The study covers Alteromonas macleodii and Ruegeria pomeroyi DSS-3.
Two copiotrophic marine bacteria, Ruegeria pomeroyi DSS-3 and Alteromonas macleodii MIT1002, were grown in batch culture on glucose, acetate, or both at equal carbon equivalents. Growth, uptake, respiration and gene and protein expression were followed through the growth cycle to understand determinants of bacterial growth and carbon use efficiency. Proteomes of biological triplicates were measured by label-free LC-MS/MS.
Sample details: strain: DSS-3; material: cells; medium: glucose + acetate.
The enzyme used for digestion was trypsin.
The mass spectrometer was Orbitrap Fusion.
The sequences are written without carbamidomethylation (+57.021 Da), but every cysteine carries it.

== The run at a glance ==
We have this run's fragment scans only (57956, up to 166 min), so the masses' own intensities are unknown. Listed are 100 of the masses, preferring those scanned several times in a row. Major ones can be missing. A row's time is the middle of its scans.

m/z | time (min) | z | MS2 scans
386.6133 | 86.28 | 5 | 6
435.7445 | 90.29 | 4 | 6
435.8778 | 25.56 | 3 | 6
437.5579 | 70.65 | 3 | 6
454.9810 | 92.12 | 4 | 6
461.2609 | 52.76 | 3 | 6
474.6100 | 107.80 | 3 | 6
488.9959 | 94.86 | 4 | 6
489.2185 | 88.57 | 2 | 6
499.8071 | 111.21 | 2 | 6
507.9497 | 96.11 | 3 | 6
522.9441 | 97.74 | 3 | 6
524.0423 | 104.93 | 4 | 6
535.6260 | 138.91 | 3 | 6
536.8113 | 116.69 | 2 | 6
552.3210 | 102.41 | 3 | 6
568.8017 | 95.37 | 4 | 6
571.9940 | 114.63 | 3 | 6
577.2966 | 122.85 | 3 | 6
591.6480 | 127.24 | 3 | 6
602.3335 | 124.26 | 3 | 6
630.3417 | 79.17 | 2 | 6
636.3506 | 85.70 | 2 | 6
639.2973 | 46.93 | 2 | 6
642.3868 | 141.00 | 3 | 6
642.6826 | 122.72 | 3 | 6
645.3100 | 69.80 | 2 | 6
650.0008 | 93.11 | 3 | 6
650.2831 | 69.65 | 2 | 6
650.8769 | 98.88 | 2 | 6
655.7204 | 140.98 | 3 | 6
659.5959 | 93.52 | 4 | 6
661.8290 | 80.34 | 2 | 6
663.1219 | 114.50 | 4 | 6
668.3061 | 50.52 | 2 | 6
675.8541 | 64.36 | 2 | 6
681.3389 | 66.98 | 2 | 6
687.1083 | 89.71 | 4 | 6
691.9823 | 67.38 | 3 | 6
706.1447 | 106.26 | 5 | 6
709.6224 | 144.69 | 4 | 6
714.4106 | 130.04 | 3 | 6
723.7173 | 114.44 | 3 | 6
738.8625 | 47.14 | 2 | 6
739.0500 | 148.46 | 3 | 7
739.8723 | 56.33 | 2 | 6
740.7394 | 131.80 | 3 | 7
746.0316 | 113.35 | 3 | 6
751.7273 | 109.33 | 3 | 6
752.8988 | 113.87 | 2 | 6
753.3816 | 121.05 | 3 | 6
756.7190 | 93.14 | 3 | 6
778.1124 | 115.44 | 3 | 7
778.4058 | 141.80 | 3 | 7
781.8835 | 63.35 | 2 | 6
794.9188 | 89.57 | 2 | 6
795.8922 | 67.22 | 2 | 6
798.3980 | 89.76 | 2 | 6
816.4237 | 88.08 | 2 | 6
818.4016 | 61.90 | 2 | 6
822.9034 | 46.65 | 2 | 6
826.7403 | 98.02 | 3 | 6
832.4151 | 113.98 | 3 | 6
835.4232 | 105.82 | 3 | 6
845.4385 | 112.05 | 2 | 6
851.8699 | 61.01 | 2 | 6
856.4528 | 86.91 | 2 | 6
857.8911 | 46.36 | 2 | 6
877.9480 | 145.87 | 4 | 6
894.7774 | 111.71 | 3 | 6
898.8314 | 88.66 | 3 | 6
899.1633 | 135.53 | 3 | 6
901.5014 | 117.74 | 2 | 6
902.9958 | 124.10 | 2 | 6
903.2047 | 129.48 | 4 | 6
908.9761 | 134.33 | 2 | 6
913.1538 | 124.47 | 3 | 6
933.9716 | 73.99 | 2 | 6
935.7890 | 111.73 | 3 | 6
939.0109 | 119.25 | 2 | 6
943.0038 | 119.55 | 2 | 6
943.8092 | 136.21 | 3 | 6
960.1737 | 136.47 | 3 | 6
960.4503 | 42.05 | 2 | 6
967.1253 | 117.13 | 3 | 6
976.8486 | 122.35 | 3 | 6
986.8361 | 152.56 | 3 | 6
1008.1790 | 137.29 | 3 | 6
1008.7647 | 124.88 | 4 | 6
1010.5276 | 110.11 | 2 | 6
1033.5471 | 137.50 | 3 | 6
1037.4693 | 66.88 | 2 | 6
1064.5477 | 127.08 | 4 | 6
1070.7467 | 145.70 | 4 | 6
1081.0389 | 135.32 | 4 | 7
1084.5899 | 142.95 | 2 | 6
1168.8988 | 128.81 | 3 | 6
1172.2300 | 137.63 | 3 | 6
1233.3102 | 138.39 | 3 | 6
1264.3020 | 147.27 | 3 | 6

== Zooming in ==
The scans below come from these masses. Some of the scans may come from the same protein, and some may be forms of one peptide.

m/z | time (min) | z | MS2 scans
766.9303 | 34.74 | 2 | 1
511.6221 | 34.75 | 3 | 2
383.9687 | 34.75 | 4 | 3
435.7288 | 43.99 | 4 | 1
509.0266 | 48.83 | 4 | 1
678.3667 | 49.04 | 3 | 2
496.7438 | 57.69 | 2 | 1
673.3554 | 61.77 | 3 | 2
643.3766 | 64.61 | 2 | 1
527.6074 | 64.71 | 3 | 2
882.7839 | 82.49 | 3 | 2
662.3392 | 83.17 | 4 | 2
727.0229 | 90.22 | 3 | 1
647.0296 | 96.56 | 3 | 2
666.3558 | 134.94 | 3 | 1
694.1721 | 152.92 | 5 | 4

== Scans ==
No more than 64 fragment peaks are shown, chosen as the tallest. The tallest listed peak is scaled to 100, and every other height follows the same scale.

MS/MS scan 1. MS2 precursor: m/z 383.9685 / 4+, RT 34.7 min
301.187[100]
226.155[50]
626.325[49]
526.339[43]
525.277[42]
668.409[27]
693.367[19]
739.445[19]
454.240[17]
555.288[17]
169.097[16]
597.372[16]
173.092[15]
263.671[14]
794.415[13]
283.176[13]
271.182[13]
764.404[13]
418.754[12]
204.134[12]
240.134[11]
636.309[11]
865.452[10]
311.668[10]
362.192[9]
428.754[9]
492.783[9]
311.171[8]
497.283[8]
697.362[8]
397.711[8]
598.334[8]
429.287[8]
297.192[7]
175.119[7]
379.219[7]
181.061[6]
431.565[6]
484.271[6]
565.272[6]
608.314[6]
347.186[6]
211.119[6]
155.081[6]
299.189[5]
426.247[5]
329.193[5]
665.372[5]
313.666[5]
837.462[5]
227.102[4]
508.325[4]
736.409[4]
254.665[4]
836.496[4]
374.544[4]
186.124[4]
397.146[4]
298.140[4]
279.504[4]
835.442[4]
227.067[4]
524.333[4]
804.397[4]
ID: ATARPEAPAAAPKPGK (confidence 99%)
From: Uncharacterized protein (SPO1241, Q5LU18)
Annotated peaks:
b2-H2O 155.081
int AP 169.097
b2 173.092
y2-H2O 186.124
y2 204.134
int PK 226.155
int PE 227.102
int APA 240.134
y5++ 263.671
y9+++ 279.504
y3-H2O 283.176
int APK 297.192
int PEA 298.140
y6++ 299.189
y3 301.187
int APAA 311.171
b6++ 313.666
int TAR 329.193
b8++ 397.711
y9++ 418.754
int TARP 426.247
int ARPE 454.240
b5 497.283
y5 526.339
y6 597.372
a6 598.334
b6-H2O 608.314
b6 626.325
b14++ 665.372
y7 668.409
b7 697.362
y8 739.445
b8 794.415
y9 836.496
a9 837.462
b9 865.452

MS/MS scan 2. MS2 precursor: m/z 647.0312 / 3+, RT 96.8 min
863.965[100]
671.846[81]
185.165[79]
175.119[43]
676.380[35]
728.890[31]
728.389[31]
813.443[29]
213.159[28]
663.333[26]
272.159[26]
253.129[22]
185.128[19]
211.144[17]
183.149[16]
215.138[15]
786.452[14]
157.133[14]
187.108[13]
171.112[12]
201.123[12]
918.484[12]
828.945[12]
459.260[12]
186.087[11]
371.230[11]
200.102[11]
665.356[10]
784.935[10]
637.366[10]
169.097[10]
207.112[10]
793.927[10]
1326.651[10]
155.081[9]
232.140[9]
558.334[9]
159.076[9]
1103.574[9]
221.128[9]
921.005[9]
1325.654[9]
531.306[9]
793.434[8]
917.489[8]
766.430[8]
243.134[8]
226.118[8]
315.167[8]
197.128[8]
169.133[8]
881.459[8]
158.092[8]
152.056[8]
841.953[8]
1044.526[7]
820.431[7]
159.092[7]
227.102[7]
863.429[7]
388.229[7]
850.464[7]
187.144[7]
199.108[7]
ID: VITGLLPPREGEINFAGR (confidence 90%)
From: Peptide/nickel/opine uptake family ABC transporter, ATP-binding protein (SPO2998, Q5LP52)
Annotated peaks:
y1-NH3 158.092
int TG 159.076
int GL 171.112
y1 175.119
int LP-CO 183.149
a2 185.165
int IT-CO 187.144
int IT-H2O 197.128
int LP 211.144
b2 213.159
int IT 215.138
y2 232.140
int EI 243.134
int ITG 272.159
b4 371.230
b11-H2O++ 558.334
y12-NH3++ 663.333
y12++ 671.846
y13++ 728.389
y13++ 13C 728.890
y14++ 784.935
y15++ 813.443
y8 863.429
y16++ 863.965
y12-NH3 1325.654
y12-NH3 13C 1326.651

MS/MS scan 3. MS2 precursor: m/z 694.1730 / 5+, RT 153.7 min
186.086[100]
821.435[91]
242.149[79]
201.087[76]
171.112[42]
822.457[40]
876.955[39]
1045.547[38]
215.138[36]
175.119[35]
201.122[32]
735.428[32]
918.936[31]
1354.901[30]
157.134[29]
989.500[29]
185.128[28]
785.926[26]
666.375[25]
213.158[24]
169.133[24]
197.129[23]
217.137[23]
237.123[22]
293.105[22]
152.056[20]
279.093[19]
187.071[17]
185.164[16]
ID: not identified

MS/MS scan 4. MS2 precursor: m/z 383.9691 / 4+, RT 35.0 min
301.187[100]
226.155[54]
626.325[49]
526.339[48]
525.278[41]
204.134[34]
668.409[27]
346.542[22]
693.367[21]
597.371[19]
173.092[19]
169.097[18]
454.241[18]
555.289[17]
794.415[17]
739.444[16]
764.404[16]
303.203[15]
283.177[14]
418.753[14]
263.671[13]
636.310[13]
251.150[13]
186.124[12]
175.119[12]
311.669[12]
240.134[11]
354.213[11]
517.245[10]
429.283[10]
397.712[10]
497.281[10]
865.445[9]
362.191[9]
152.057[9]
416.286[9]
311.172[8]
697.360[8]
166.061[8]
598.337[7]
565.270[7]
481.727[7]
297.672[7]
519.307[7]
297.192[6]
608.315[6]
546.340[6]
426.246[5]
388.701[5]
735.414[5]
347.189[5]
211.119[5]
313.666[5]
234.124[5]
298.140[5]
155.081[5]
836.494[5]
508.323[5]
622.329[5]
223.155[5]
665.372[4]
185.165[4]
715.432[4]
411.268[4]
The same precursor as scan 1 and at about the same time. Recurring here: that scan's y3, y5, y5++, y6, y7, y8, y9 and y9++.
ID: ATARPEAPAAAPKPGK (confidence 99%)
From: Uncharacterized protein (SPO1241, Q5LU18)
Annotated peaks:
b2-H2O 155.081
int AP 169.097
b2 173.092
y2-H2O 186.124
y2 204.134
int PK 226.155
int APA 240.134
y5++ 263.671
y3-H2O 283.177
int APK 297.192
int PEA 298.140
y3 301.187
int APAA 311.172
b6++ 313.666
b8-H2O++ 388.701
b8++ 397.712
y4-H2O 411.268
y9++ 418.753
int TARP 426.246
y4 429.283
int ARPE 454.241
b5 497.281
y5 526.339
y6 597.371
b6-H2O 608.315
b6 626.325
b14++ 665.372
y7 668.409
b7 697.360
y8 739.444
b8 794.415
y9 836.494
b9 865.445

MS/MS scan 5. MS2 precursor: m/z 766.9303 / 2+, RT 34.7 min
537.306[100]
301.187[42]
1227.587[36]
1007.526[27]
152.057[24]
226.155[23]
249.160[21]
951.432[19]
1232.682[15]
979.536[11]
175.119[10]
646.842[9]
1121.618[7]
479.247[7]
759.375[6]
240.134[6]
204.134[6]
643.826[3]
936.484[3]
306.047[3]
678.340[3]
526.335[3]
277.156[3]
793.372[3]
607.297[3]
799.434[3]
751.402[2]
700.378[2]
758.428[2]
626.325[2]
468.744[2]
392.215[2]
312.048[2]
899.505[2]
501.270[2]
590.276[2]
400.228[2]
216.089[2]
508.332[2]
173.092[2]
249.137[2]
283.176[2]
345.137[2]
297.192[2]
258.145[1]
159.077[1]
Same neutral mass as scan 1, at another charge and at about the same time. Recurring here: that scan's b2, b6, y2, y3 and y5.
ID: ATARPEAPAAAPKPGK (confidence 90%)
From: Uncharacterized protein (SPO1241, Q5LU18)
Annotated peaks:
b2 173.092
y2 204.134
int APA 240.134
y3-H2O 283.176
int APK 297.192
y3 301.187
b4 400.228
b10++ 468.744
y5 526.335
b6 626.325
b10 936.484
a11 979.536
b11 1007.526
b13 1232.682

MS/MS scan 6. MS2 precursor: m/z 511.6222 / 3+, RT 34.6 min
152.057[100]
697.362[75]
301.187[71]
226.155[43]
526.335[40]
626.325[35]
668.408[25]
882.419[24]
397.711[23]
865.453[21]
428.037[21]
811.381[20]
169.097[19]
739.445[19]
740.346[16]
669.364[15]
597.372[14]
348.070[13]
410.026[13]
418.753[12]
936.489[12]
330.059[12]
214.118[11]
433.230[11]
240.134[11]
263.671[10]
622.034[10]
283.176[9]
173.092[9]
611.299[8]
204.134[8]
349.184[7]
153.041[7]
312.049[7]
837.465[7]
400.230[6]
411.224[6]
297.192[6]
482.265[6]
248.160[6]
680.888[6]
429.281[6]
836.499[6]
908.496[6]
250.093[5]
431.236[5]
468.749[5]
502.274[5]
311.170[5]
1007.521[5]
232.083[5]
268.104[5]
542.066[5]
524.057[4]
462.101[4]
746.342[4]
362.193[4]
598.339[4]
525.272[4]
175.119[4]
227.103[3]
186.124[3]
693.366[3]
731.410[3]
The same neutral mass as scan 1, at another charge and at about the same time. Shared peaks include scan 1's y3, y5, y5++, y6, y7, y8, y9 and y9++.
ID: ATARPEAPAAAPKPGK (confidence 99%)
From: Uncharacterized protein (SPO1241, Q5LU18)
Annotated peaks:
int AP 169.097
b2 173.092
y2-H2O 186.124
y2 204.134
int AAA 214.118
int PK 226.155
int PE 227.103
int APA 240.134
y5++ 263.671
y3-H2O 283.176
int APK 297.192
y3 301.187
int APAA 311.170
b7++ 349.184
b8++ 397.711
b4 400.230
y9++ 418.753
y4 429.281
b9++ 433.230
b10++ 468.749
y5 526.335
y6 597.372
b6 626.325
y7 668.408
a7 669.364
y14++ 680.888
b7 697.362
y15++ 731.410
y8 739.445
y9 836.499
b9 865.453
a10 908.496
b10 936.489
b11 1007.521

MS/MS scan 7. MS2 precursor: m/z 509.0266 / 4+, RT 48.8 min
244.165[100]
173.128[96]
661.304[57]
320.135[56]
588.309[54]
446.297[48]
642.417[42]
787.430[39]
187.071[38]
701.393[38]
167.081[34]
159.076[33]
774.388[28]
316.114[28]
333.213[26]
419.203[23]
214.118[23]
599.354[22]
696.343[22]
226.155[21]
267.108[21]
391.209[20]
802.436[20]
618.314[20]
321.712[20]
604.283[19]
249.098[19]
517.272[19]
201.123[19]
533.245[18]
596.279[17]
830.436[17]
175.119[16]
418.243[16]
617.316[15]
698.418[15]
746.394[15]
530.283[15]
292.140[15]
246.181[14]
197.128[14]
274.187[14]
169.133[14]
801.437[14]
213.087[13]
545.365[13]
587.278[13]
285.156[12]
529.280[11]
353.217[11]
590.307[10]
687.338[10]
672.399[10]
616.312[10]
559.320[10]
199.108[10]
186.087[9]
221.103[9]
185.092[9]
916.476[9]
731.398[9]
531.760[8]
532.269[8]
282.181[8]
ID: SIEHEEKKPTPDPVLSVK (confidence 90%)
From: Peptide/nickel/opine uptake family ABC transporter, ATP-binding protein (SPO2998, Q5LP52)
Annotated peaks:
a2 173.128
b2 201.123
y2 246.181
y6++ 321.712
y3 333.213
y4 446.297
y5 545.365
b10++ 590.307
y6 642.417
b12-H2O++ 687.338
b12++ 696.343

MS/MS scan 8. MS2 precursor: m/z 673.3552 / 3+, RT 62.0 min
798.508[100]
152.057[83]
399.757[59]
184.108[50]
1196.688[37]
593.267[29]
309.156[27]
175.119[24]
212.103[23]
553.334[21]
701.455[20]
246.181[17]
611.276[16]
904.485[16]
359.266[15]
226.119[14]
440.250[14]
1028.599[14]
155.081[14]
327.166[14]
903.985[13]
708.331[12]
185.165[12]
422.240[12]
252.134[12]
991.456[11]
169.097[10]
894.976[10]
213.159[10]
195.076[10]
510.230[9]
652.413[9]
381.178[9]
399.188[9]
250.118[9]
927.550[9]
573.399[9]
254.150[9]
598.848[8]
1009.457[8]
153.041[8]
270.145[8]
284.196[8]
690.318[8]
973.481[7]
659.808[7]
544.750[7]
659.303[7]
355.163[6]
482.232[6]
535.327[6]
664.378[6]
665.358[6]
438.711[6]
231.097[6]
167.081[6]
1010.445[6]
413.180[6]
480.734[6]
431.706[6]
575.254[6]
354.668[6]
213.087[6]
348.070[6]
ID: NPPTSSHTPATEPGATILVK (confidence 99%)
From: ChrR-like cupin domain-containing protein (SPO1775, Q5LSJ3)
Annotated peaks:
int PG 155.081
int PA 169.097
a2 184.108
int LV-CO 185.165
b2-NH3 195.076
b2 212.103
int TE-H2O 213.087
int LV 213.159
int PGA 226.119
int TE 231.097
y2 246.181
int TPA-H2O 252.134
int TPA 270.145
b3 309.156
int PGAT 327.166
int EPGA 355.163
y3 359.266
int PATE 399.188
y8++ 399.757
int TSSH 413.180
int PGATI 440.250
int PTSSH 510.230
int PGATIL 553.334
y5 573.399
y12++ 598.848
int PTSSHT 611.276
b13++ 659.303
b13++ 13C 659.808
y7 701.455
y8 798.508
y18-H2O++ 894.976
y18++ 903.985
y18++ 13C 904.485
y9 927.550
y10 1028.599
y12 1196.688

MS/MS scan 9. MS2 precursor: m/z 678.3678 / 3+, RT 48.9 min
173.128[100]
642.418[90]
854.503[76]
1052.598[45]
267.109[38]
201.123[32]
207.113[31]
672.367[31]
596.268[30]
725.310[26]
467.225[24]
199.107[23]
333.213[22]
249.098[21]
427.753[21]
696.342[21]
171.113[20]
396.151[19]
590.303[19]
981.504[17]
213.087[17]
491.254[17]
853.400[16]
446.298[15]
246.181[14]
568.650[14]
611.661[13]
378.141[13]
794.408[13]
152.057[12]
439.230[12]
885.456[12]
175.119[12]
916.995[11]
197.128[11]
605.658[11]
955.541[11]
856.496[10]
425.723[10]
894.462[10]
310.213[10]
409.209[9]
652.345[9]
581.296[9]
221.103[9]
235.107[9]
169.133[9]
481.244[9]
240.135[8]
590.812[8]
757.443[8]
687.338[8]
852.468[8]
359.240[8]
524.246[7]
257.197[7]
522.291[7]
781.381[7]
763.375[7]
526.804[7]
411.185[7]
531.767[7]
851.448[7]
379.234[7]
The same neutral mass as scan 7, at another charge and at about the same time. Recurring here: scan 7's b2, b10++, b12++, y2, y3, y4 and y6.
ID: SIEHEEKKPTPDPVLSVK (confidence 99%)
From: Peptide/nickel/opine uptake family ABC transporter, ATP-binding protein (SPO2998, Q5LP52)
Annotated peaks:
int PV-CO 169.133
int PT-CO 171.113
a2 173.128
int PV 197.128
int PT 199.107
b2 201.123
int PD 213.087
y2 246.181
int EH-H2O 249.098
int KK 257.197
int EH 267.109
int PVL 310.213
y3 333.213
int EHE-H2O 378.141
int EHE 396.151
int PDPV 409.209
int PTPD 411.185
y8++ 427.753
a4 439.230
y4 446.298
b4 467.225
b8++ 491.254
int PDPVL 522.291
int HEEK 524.246
y10++ 526.804
y15+++ 568.650
b10-H2O++ 581.296
b10++ 590.303
b5 596.268
y16+++ 611.661
y6 642.418
parent-H2O+++ 672.367
b12-H2O++ 687.338
b12++ 696.342
b6 725.310
y7 757.443
b14++ 794.408
y15++ 852.468
b7 853.400
y8 854.503
b16-H2O++ 885.456
b16++ 894.462
y16++ 916.995
y9 955.541
b8 981.504
y10 1052.598

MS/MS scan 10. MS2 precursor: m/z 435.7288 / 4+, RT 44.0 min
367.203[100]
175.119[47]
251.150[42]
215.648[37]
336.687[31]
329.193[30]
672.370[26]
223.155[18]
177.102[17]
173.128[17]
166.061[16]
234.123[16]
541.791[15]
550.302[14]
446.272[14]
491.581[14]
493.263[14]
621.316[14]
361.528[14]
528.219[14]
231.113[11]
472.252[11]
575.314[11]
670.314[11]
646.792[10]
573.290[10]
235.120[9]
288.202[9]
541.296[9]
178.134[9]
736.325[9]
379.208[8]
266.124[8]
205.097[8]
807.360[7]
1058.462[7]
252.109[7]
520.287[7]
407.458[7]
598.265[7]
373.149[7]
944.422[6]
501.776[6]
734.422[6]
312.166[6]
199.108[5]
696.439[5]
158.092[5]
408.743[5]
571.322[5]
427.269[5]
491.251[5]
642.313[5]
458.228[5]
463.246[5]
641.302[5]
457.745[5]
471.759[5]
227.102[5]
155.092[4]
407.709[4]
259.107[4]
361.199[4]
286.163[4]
ID: LHQFDPADRTEVRR (confidence 99%)
From: ChrR-like cupin domain-containing protein (SPO1775, Q5LSJ3)
Annotated peaks:
y1-NH3 158.092
y1 175.119
y3++ 215.648
a2 223.155
b2 251.150
int HQ 266.124
b3-H2O 361.199
y9+++ 367.203
b3 379.208
y13++++ 407.458
y13++++ 13C 407.709
y6++ 408.743
y7-NH3++ 457.745
y8-NH3++ 493.263
y8++ 501.776
int HQFD 528.219
y9-H2O++ 541.296
y9-NH3++ 541.791
y9++ 550.302
b5 641.302
int PADRTE 670.314
Looks chimeric with: AAGFTPHNHADYEPGR/4 at m/z 435.70, with y3 329.193, y6 736.325, y7 807.360, y8 944.422, y9 1058.462

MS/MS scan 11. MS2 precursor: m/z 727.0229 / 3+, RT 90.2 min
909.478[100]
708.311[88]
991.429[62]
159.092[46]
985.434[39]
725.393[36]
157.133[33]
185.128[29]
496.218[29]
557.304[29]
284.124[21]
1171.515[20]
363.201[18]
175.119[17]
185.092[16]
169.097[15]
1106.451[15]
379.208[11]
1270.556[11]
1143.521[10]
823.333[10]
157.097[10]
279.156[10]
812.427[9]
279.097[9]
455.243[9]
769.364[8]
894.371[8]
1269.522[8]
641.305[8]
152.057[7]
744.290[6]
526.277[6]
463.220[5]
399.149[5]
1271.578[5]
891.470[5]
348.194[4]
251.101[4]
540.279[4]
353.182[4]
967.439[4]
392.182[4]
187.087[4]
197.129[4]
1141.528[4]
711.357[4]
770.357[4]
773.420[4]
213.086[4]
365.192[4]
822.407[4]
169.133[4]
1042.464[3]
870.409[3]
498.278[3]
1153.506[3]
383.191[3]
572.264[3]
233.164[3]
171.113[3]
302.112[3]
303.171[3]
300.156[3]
ID: AAVHFDQTDWVPSPAPGVER (confidence 99%)
From: ChrR-like cupin domain-containing protein (SPO1775, Q5LSJ3)
Annotated peaks:
int GV 157.097
W immonium 159.092
int PA 169.097
int VP-CO 169.133
int AV 171.113
y1 175.119
int PS 185.092
int VP 197.129
y5++ 279.156
int DW 302.112
int PSPA 353.182
y7++ 363.201
b4 379.208
int PGVE 383.191
y9++ 455.243
b5 526.277
y5-NH3 540.279
y5 557.304
b6 641.305
y7 725.393
b7 769.364
y8 812.427
b8 870.409
y9-H2O 891.470
y9 909.478
b9 985.434
a10 1143.521
b10-H2O 1153.506
b10 1171.515

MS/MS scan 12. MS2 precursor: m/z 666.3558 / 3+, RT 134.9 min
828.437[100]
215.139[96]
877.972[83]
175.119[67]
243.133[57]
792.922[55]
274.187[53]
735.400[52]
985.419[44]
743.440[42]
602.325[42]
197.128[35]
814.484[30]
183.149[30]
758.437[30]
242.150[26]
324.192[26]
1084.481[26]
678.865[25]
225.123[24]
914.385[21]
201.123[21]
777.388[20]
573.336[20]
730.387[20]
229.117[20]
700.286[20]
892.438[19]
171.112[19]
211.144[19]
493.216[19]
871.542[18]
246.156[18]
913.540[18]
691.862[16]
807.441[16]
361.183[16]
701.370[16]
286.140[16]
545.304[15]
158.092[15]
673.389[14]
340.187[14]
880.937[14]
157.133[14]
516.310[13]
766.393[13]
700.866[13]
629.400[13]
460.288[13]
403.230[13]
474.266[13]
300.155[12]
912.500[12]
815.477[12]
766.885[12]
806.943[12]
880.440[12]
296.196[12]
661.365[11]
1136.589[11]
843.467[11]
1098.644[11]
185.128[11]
ID: ELVADIVREELQGALGER (confidence 90%)
From: Uncharacterized protein (SPO1241, Q5LU18)
Annotated peaks:
int AL-CO 157.133
y1-NH3 158.092
int VA 171.112
y1 175.119
int AL 185.128
int DI-CO 201.123
a2 215.139
b2-H2O 225.123
int DI 229.117
int LQ 242.150
b2 243.133
int VAD 286.140
int ADI 300.155
b3-H2O 324.192
y3 361.183
y4 474.266
y5 545.304
y6 602.325
y12++ 678.865
y7 730.387
y13++ 735.400
y14++ 792.922
y15++ 828.437
y8 843.467
y16++ 877.972
b10-H2O 1136.589
Looks chimeric with: TAPLEAADKQVLELLLDR/3 at m/z 665.71, with y3 403.230, y4 516.310, y5 629.400, y6 758.437, y9 1098.644

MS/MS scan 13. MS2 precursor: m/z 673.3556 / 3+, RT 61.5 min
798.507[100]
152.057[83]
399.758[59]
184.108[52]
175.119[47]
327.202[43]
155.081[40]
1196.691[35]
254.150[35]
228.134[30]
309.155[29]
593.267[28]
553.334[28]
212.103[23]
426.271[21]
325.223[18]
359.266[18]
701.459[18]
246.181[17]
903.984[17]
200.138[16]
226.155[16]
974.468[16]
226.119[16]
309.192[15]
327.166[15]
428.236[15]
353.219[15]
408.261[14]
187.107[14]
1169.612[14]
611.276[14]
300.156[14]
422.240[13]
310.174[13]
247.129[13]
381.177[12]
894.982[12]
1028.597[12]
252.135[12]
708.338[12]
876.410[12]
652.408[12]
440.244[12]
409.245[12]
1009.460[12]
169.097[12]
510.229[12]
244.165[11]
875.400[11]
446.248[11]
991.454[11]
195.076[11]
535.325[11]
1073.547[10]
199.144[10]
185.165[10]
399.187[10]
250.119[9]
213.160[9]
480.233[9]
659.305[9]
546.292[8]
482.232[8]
The same precursor as scan 8. The peaks in common include that scan's y2, y3, y7, y8, y8++, y10, y12 and y18++.
ID: NPPTSSHTPATEPGATILVK (confidence 90%)
From: ChrR-like cupin domain-containing protein (SPO1775, Q5LSJ3)
Annotated peaks:
a2 184.108
b2-NH3 195.076
b2 212.103
int PGA 226.119
y2 246.181
b3 309.155
int PGAT 327.166
y3 359.266
int PATE 399.187
y8++ 399.758
int PTSSH 510.229
int PGATIL 553.334
int PTSSHT 611.276
b13++ 659.305
y7 701.459
y8 798.507
y18-H2O++ 894.982
y18++ 903.984
y10 1028.597
y12 1196.691

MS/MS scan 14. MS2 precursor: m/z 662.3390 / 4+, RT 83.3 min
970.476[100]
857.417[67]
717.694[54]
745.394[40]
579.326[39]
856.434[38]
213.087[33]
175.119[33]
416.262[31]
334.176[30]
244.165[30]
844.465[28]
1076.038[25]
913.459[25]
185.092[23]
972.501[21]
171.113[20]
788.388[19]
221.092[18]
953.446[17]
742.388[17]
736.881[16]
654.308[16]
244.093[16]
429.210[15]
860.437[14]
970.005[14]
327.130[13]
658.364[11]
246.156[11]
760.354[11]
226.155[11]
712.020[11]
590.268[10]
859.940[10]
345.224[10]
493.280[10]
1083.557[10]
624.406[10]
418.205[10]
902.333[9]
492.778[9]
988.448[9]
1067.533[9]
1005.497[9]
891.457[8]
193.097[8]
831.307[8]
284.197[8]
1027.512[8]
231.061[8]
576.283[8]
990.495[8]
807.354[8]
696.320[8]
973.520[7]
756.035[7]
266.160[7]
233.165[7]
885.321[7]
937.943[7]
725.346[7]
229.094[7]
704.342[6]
ID: LGLPDPDNIGERYPHQVSGGQLQR (confidence 99%)
From: Peptide/nickel/opine uptake family ABC transporter, ATP-binding protein (SPO2998, Q5LP52)
Annotated peaks:
b2 171.113
y1 175.119
b3 284.197
int PDN 327.130
y3 416.262
y6 658.364
y19+++ 717.694
y7 745.394
y20+++ 756.035
y21+++ 788.388
y8 844.465
y15++ 856.434
y17++ 970.005
y18++ 1027.512
y19-NH3++ 1067.533
y19++ 1076.038
Looks chimeric with: DQSNGVDDAIGGNYYAVAR/3 at m/z 662.30, with b2 244.093, y2 246.156, y3 345.224, y5 579.326, y6 742.388, b8 831.307, y9 970.476, y10 1083.557

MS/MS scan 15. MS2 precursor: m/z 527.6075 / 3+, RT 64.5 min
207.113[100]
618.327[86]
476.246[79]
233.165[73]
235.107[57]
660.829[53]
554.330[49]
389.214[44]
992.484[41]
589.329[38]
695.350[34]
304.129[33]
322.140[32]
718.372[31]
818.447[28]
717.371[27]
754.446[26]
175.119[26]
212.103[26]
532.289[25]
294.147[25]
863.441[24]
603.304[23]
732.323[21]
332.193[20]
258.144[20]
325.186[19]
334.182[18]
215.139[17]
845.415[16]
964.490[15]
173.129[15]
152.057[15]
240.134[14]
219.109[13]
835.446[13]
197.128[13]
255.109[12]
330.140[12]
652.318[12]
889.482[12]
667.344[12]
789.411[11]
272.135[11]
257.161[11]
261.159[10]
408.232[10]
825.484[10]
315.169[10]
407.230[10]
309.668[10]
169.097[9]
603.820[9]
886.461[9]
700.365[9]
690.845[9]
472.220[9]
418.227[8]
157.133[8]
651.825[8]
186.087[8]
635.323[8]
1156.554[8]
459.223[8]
ID: FIDRYPAELSGGQK (confidence 99%)
From: Peptide/nickel/opine uptake family ABC transporter, ATP-binding protein (SPO2998, Q5LP52)
Annotated peaks:
int PA 169.097
int GQ 186.087
a2 233.165
y2-H2O 257.161
y2-NH3 258.144
b2 261.159
int DR 272.135
y3-NH3 315.169
int SGGQ 330.140
y3 332.193
y4 389.214
y5-NH3 459.223
y5 476.246
b4 532.289
y6 589.329
y12-H2O++ 651.825
y12-NH3++ 652.318
y12++ 660.829
b5 695.350
y7-H2O 700.365
y13++ 717.371
y7 718.372
y8 789.411
a7 835.446
b7 863.441
y9 886.461
a8 964.490
b8 992.484

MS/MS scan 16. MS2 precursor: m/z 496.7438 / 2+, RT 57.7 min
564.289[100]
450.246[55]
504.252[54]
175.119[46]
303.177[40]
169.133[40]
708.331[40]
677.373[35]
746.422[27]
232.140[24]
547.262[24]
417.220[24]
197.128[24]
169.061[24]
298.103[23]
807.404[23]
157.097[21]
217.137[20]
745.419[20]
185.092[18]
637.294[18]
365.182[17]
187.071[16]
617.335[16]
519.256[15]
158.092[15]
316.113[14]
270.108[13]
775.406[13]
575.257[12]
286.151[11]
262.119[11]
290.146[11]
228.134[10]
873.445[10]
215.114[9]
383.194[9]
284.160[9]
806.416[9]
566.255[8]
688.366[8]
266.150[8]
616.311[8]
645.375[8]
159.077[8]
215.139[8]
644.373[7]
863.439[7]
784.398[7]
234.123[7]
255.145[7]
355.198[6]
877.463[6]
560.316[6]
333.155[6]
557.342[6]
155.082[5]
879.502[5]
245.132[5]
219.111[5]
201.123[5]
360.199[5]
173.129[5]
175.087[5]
Relative to scan 2, the neutral mass is about 946.60 Da lighter. The peaks in common include scan 2's y1, y2 and y8.
ID: EGEINFAGR (confidence 99%)
From: Peptide/nickel/opine uptake family ABC transporter, ATP-binding protein (SPO2998, Q5LP52)
Annotated peaks:
y1-NH3 158.092
a2 159.077
b2-H2O 169.061
y1 175.119
b2 187.071
y2-NH3 215.114
int FA 219.111
int IN 228.134
y2 232.140
int NF-CO 234.123
int NF 262.119
y3-NH3 286.151
b3-H2O 298.103
y3 303.177
b3 316.113
int NFA 333.155
y4 450.246
y5-NH3 547.262
y5 564.289
y6 677.373
y7 806.416
y8 863.439
Looks chimeric with: KFNEPVSALSGGQR/3 at m/z 497.26, with y3 360.199, y4 417.220, y5 504.252, b4 519.256, b5 616.311, y6 617.335, y8 775.406, b8 873.445

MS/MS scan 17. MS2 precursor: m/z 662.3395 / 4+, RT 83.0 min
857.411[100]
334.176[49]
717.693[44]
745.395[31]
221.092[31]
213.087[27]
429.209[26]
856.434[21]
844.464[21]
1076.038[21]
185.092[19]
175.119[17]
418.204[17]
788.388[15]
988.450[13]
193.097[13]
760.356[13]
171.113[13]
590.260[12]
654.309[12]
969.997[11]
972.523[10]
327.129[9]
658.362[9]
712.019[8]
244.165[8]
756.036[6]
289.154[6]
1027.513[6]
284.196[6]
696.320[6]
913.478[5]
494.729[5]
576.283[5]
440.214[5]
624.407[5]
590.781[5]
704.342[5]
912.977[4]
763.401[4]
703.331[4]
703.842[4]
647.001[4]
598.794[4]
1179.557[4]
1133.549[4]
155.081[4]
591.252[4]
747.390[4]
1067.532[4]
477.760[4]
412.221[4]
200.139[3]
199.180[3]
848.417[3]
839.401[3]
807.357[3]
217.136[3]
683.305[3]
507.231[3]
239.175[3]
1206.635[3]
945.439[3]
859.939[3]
Same precursor as scan 14 and at about the same time. Recurring here: scan 14's y8, y15++, y17++, y18++, y19++, y19+++, y20+++ and y21+++.
ID: LGLPDPDNIGERYPHQVSGGQLQR (confidence 99%)
From: Peptide/nickel/opine uptake family ABC transporter, ATP-binding protein (SPO2998, Q5LP52)
Annotated peaks:
b2 171.113
y1 175.119
b3 284.196
int PDN 327.129
int PDNI 440.214
y9-H2O++ 477.760
y17+++ 647.001
y6 658.362
y19+++ 717.693
y7 745.395
y20+++ 756.036
y13++ 763.401
y21+++ 788.388
y8 844.464
y15++ 856.434
y16++ 912.977
y16++ 13C 913.478
y17++ 969.997
y9 972.523
y18++ 1027.513
y19-NH3++ 1067.532
y19++ 1076.038
y20++ 1133.549
y11 1206.635
Looks chimeric with: GYIMPGLGDAGDR/2 at m/z 661.31, with b2 221.092, b3 334.176, y4 418.204, y7 703.331, y8 760.356, y9 857.411, y10 988.450

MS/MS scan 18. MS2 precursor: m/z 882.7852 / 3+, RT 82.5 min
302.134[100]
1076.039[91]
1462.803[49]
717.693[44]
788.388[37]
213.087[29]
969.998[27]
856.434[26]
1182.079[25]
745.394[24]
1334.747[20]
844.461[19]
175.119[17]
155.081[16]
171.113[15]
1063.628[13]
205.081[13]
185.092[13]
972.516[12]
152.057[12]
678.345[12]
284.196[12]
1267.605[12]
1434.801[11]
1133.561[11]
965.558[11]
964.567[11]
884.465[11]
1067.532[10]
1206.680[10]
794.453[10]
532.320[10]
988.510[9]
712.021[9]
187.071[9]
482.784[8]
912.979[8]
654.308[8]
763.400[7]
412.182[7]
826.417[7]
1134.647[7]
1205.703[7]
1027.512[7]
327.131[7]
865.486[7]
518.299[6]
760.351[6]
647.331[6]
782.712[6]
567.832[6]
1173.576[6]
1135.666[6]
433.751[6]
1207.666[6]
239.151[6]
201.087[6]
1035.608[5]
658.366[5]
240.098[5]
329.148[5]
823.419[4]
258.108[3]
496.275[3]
The same neutral mass as scan 17, in a different charge state and at about the same time. Shared peaks include that scan's y13++, y15++, y16++, y17++, y18++, y19++, y20++ and y21+++.
ID: LGLPDPDNIGERYPHQVSGGQLQR (confidence 99%)
From: Peptide/nickel/opine uptake family ABC transporter, ATP-binding protein (SPO2998, Q5LP52)
Annotated peaks:
b2 171.113
y1 175.119
b3 284.196
int PDN 327.131
b5 496.275
y6 658.366
y7 745.394
y13++ 763.400
y21+++ 788.388
y8 844.461
y15++ 856.434
y16++ 912.979
y17++ 969.998
y9 972.516
y18++ 1027.512
y19-NH3++ 1067.532
y19++ 1076.039
y20++ 1133.561
y21-NH3++ 1173.576
y21++ 1182.079
Looks chimeric with: VRPGVAVDAVVAAEQPGE/2 at m/z 882.47, with y2 205.081, y3 302.134, b8 794.453, b9 865.486, b11 1063.628, b13 1205.703, b14 1334.747, b15 1462.803

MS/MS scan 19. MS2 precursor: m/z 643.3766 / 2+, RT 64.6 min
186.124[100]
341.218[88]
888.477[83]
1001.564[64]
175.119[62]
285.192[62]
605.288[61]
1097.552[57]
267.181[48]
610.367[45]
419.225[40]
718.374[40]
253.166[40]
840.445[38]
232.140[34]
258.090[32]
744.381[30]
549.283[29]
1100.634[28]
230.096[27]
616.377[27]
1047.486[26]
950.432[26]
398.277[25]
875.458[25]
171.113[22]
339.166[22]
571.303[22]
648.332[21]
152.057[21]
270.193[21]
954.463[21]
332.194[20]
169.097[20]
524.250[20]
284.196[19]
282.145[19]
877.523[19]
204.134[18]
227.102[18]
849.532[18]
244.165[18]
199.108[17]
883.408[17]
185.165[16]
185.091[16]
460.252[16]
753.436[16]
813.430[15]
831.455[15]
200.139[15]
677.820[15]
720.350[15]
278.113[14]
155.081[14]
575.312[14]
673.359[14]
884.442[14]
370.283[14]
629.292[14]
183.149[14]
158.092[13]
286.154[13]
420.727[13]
ID: GKVLGLIGESGAGK (confidence 99%)
From: Peptide/nickel/opine uptake family ABC transporter, ATP-binding protein (SPO2998, Q5LP52)
Annotated peaks:
b2-NH3 169.097
b2 186.124
y2 204.134
b3-H2O 267.181
int LGL 284.196
b3 285.192
y4 332.194
int GLIG 341.218
a4 370.283
b4 398.277
y5 419.225
y7 605.288
y8 718.374
y9 831.455
y10 888.477
y11 1001.564
y12 1100.634

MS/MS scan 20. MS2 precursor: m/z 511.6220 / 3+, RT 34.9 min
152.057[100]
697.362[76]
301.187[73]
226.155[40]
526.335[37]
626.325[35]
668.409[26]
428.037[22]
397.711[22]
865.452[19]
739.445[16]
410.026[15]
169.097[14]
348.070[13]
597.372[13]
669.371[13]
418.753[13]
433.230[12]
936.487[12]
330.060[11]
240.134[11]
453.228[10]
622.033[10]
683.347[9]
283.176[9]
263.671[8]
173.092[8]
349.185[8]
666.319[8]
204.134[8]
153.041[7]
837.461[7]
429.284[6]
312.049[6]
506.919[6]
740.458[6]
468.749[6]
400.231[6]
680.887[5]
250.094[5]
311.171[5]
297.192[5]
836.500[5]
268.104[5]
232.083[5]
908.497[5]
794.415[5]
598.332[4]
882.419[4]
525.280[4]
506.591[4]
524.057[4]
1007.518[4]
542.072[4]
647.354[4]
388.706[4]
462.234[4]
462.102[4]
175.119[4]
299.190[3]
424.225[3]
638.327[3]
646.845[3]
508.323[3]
Same precursor as scan 6 and at about the same time. Recurring here: that scan's y5, y5++, y6, y7, y8, y9, y9++ and y14++.
ID: ATARPEAPAAAPKPGK (confidence 99%)
From: Uncharacterized protein (SPO1241, Q5LU18)
Annotated peaks:
int AP 169.097
b2 173.092
y2 204.134
int PK 226.155
int APA 240.134
y5++ 263.671
y3-H2O 283.176
int APK 297.192
y6++ 299.190
y3 301.187
int APAA 311.171
b7++ 349.185
b8-H2O++ 388.706
b8++ 397.711
b4 400.231
y9++ 418.753
b9-H2O++ 424.225
y4 429.284
b9++ 433.230
b10++ 468.749
y5 526.335
y6 597.372
a6 598.332
b6 626.325
y7 668.409
a7 669.371
y14++ 680.887
b7 697.362
y8 739.445
b8 794.415
y9 836.500
a9 837.461
b9 865.452
a10 908.497
b10 936.487
b11 1007.518

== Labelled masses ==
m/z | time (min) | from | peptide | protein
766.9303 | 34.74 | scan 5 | ATARPEAPAAAPKPGK | Uncharacterized protein (Q5LU18)
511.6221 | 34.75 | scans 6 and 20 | ATARPEAPAAAPKPGK | Uncharacterized protein (Q5LU18)
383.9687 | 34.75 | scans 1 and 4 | ATARPEAPAAAPKPGK | Uncharacterized protein (Q5LU18)
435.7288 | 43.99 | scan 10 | LHQFDPADRTEVRR | ChrR-like cupin domain-containing protein (Q5LSJ3)
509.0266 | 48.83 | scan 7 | SIEHEEKKPTPDPVLSVK | Peptide/nickel/opine uptake family ABC transporter, ATP-binding protein (Q5LP52)
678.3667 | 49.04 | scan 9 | SIEHEEKKPTPDPVLSVK | Peptide/nickel/opine uptake family ABC transporter, ATP-binding protein (Q5LP52)
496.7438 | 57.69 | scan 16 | EGEINFAGR | Peptide/nickel/opine uptake family ABC transporter, ATP-binding protein (Q5LP52)
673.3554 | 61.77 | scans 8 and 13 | NPPTSSHTPATEPGATILVK | ChrR-like cupin domain-containing protein (Q5LSJ3)
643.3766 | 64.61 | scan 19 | GKVLGLIGESGAGK | Peptide/nickel/opine uptake family ABC transporter, ATP-binding protein (Q5LP52)
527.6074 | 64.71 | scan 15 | FIDRYPAELSGGQK | Peptide/nickel/opine uptake family ABC transporter, ATP-binding protein (Q5LP52)
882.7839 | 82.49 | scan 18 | LGLPDPDNIGERYPHQVSGGQLQR | Peptide/nickel/opine uptake family ABC transporter, ATP-binding protein (Q5LP52)
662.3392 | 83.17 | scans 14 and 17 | LGLPDPDNIGERYPHQVSGGQLQR | Peptide/nickel/opine uptake family ABC transporter, ATP-binding protein (Q5LP52)
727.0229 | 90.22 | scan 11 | AAVHFDQTDWVPSPAPGVER | ChrR-like cupin domain-containing protein (Q5LSJ3)
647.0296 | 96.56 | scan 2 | VITGLLPPREGEINFAGR | Peptide/nickel/opine uptake family ABC transporter, ATP-binding protein (Q5LP52)
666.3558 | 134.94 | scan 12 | ELVADIVREELQGALGER | Uncharacterized protein (Q5LU18)
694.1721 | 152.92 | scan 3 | unknown | -

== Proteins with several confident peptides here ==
- Scans 1, 4, 5, 6, 12 and 20: 2 peptides of Uncharacterized protein (SPO1241, Q5LU18). These scans cover residues 27-42 and 269-286 of its 309 residues.
- Scans 2, 7, 9, 14, 15, 16, 17, 18 and 19: 6 peptides of Peptide/nickel/opine uptake family ABC transporter, ATP-binding protein (SPO2998, Q5LP52). These scans cover residues 40-53, 145-168, 265-282, 325-342 and 412-425 of its 545 residues.
- Scans 8, 10, 11 and 13: 3 peptides of ChrR-like cupin domain-containing protein (SPO1775, Q5LSJ3). These scans cover residues 40-59 and 117-150 of its 239 residues.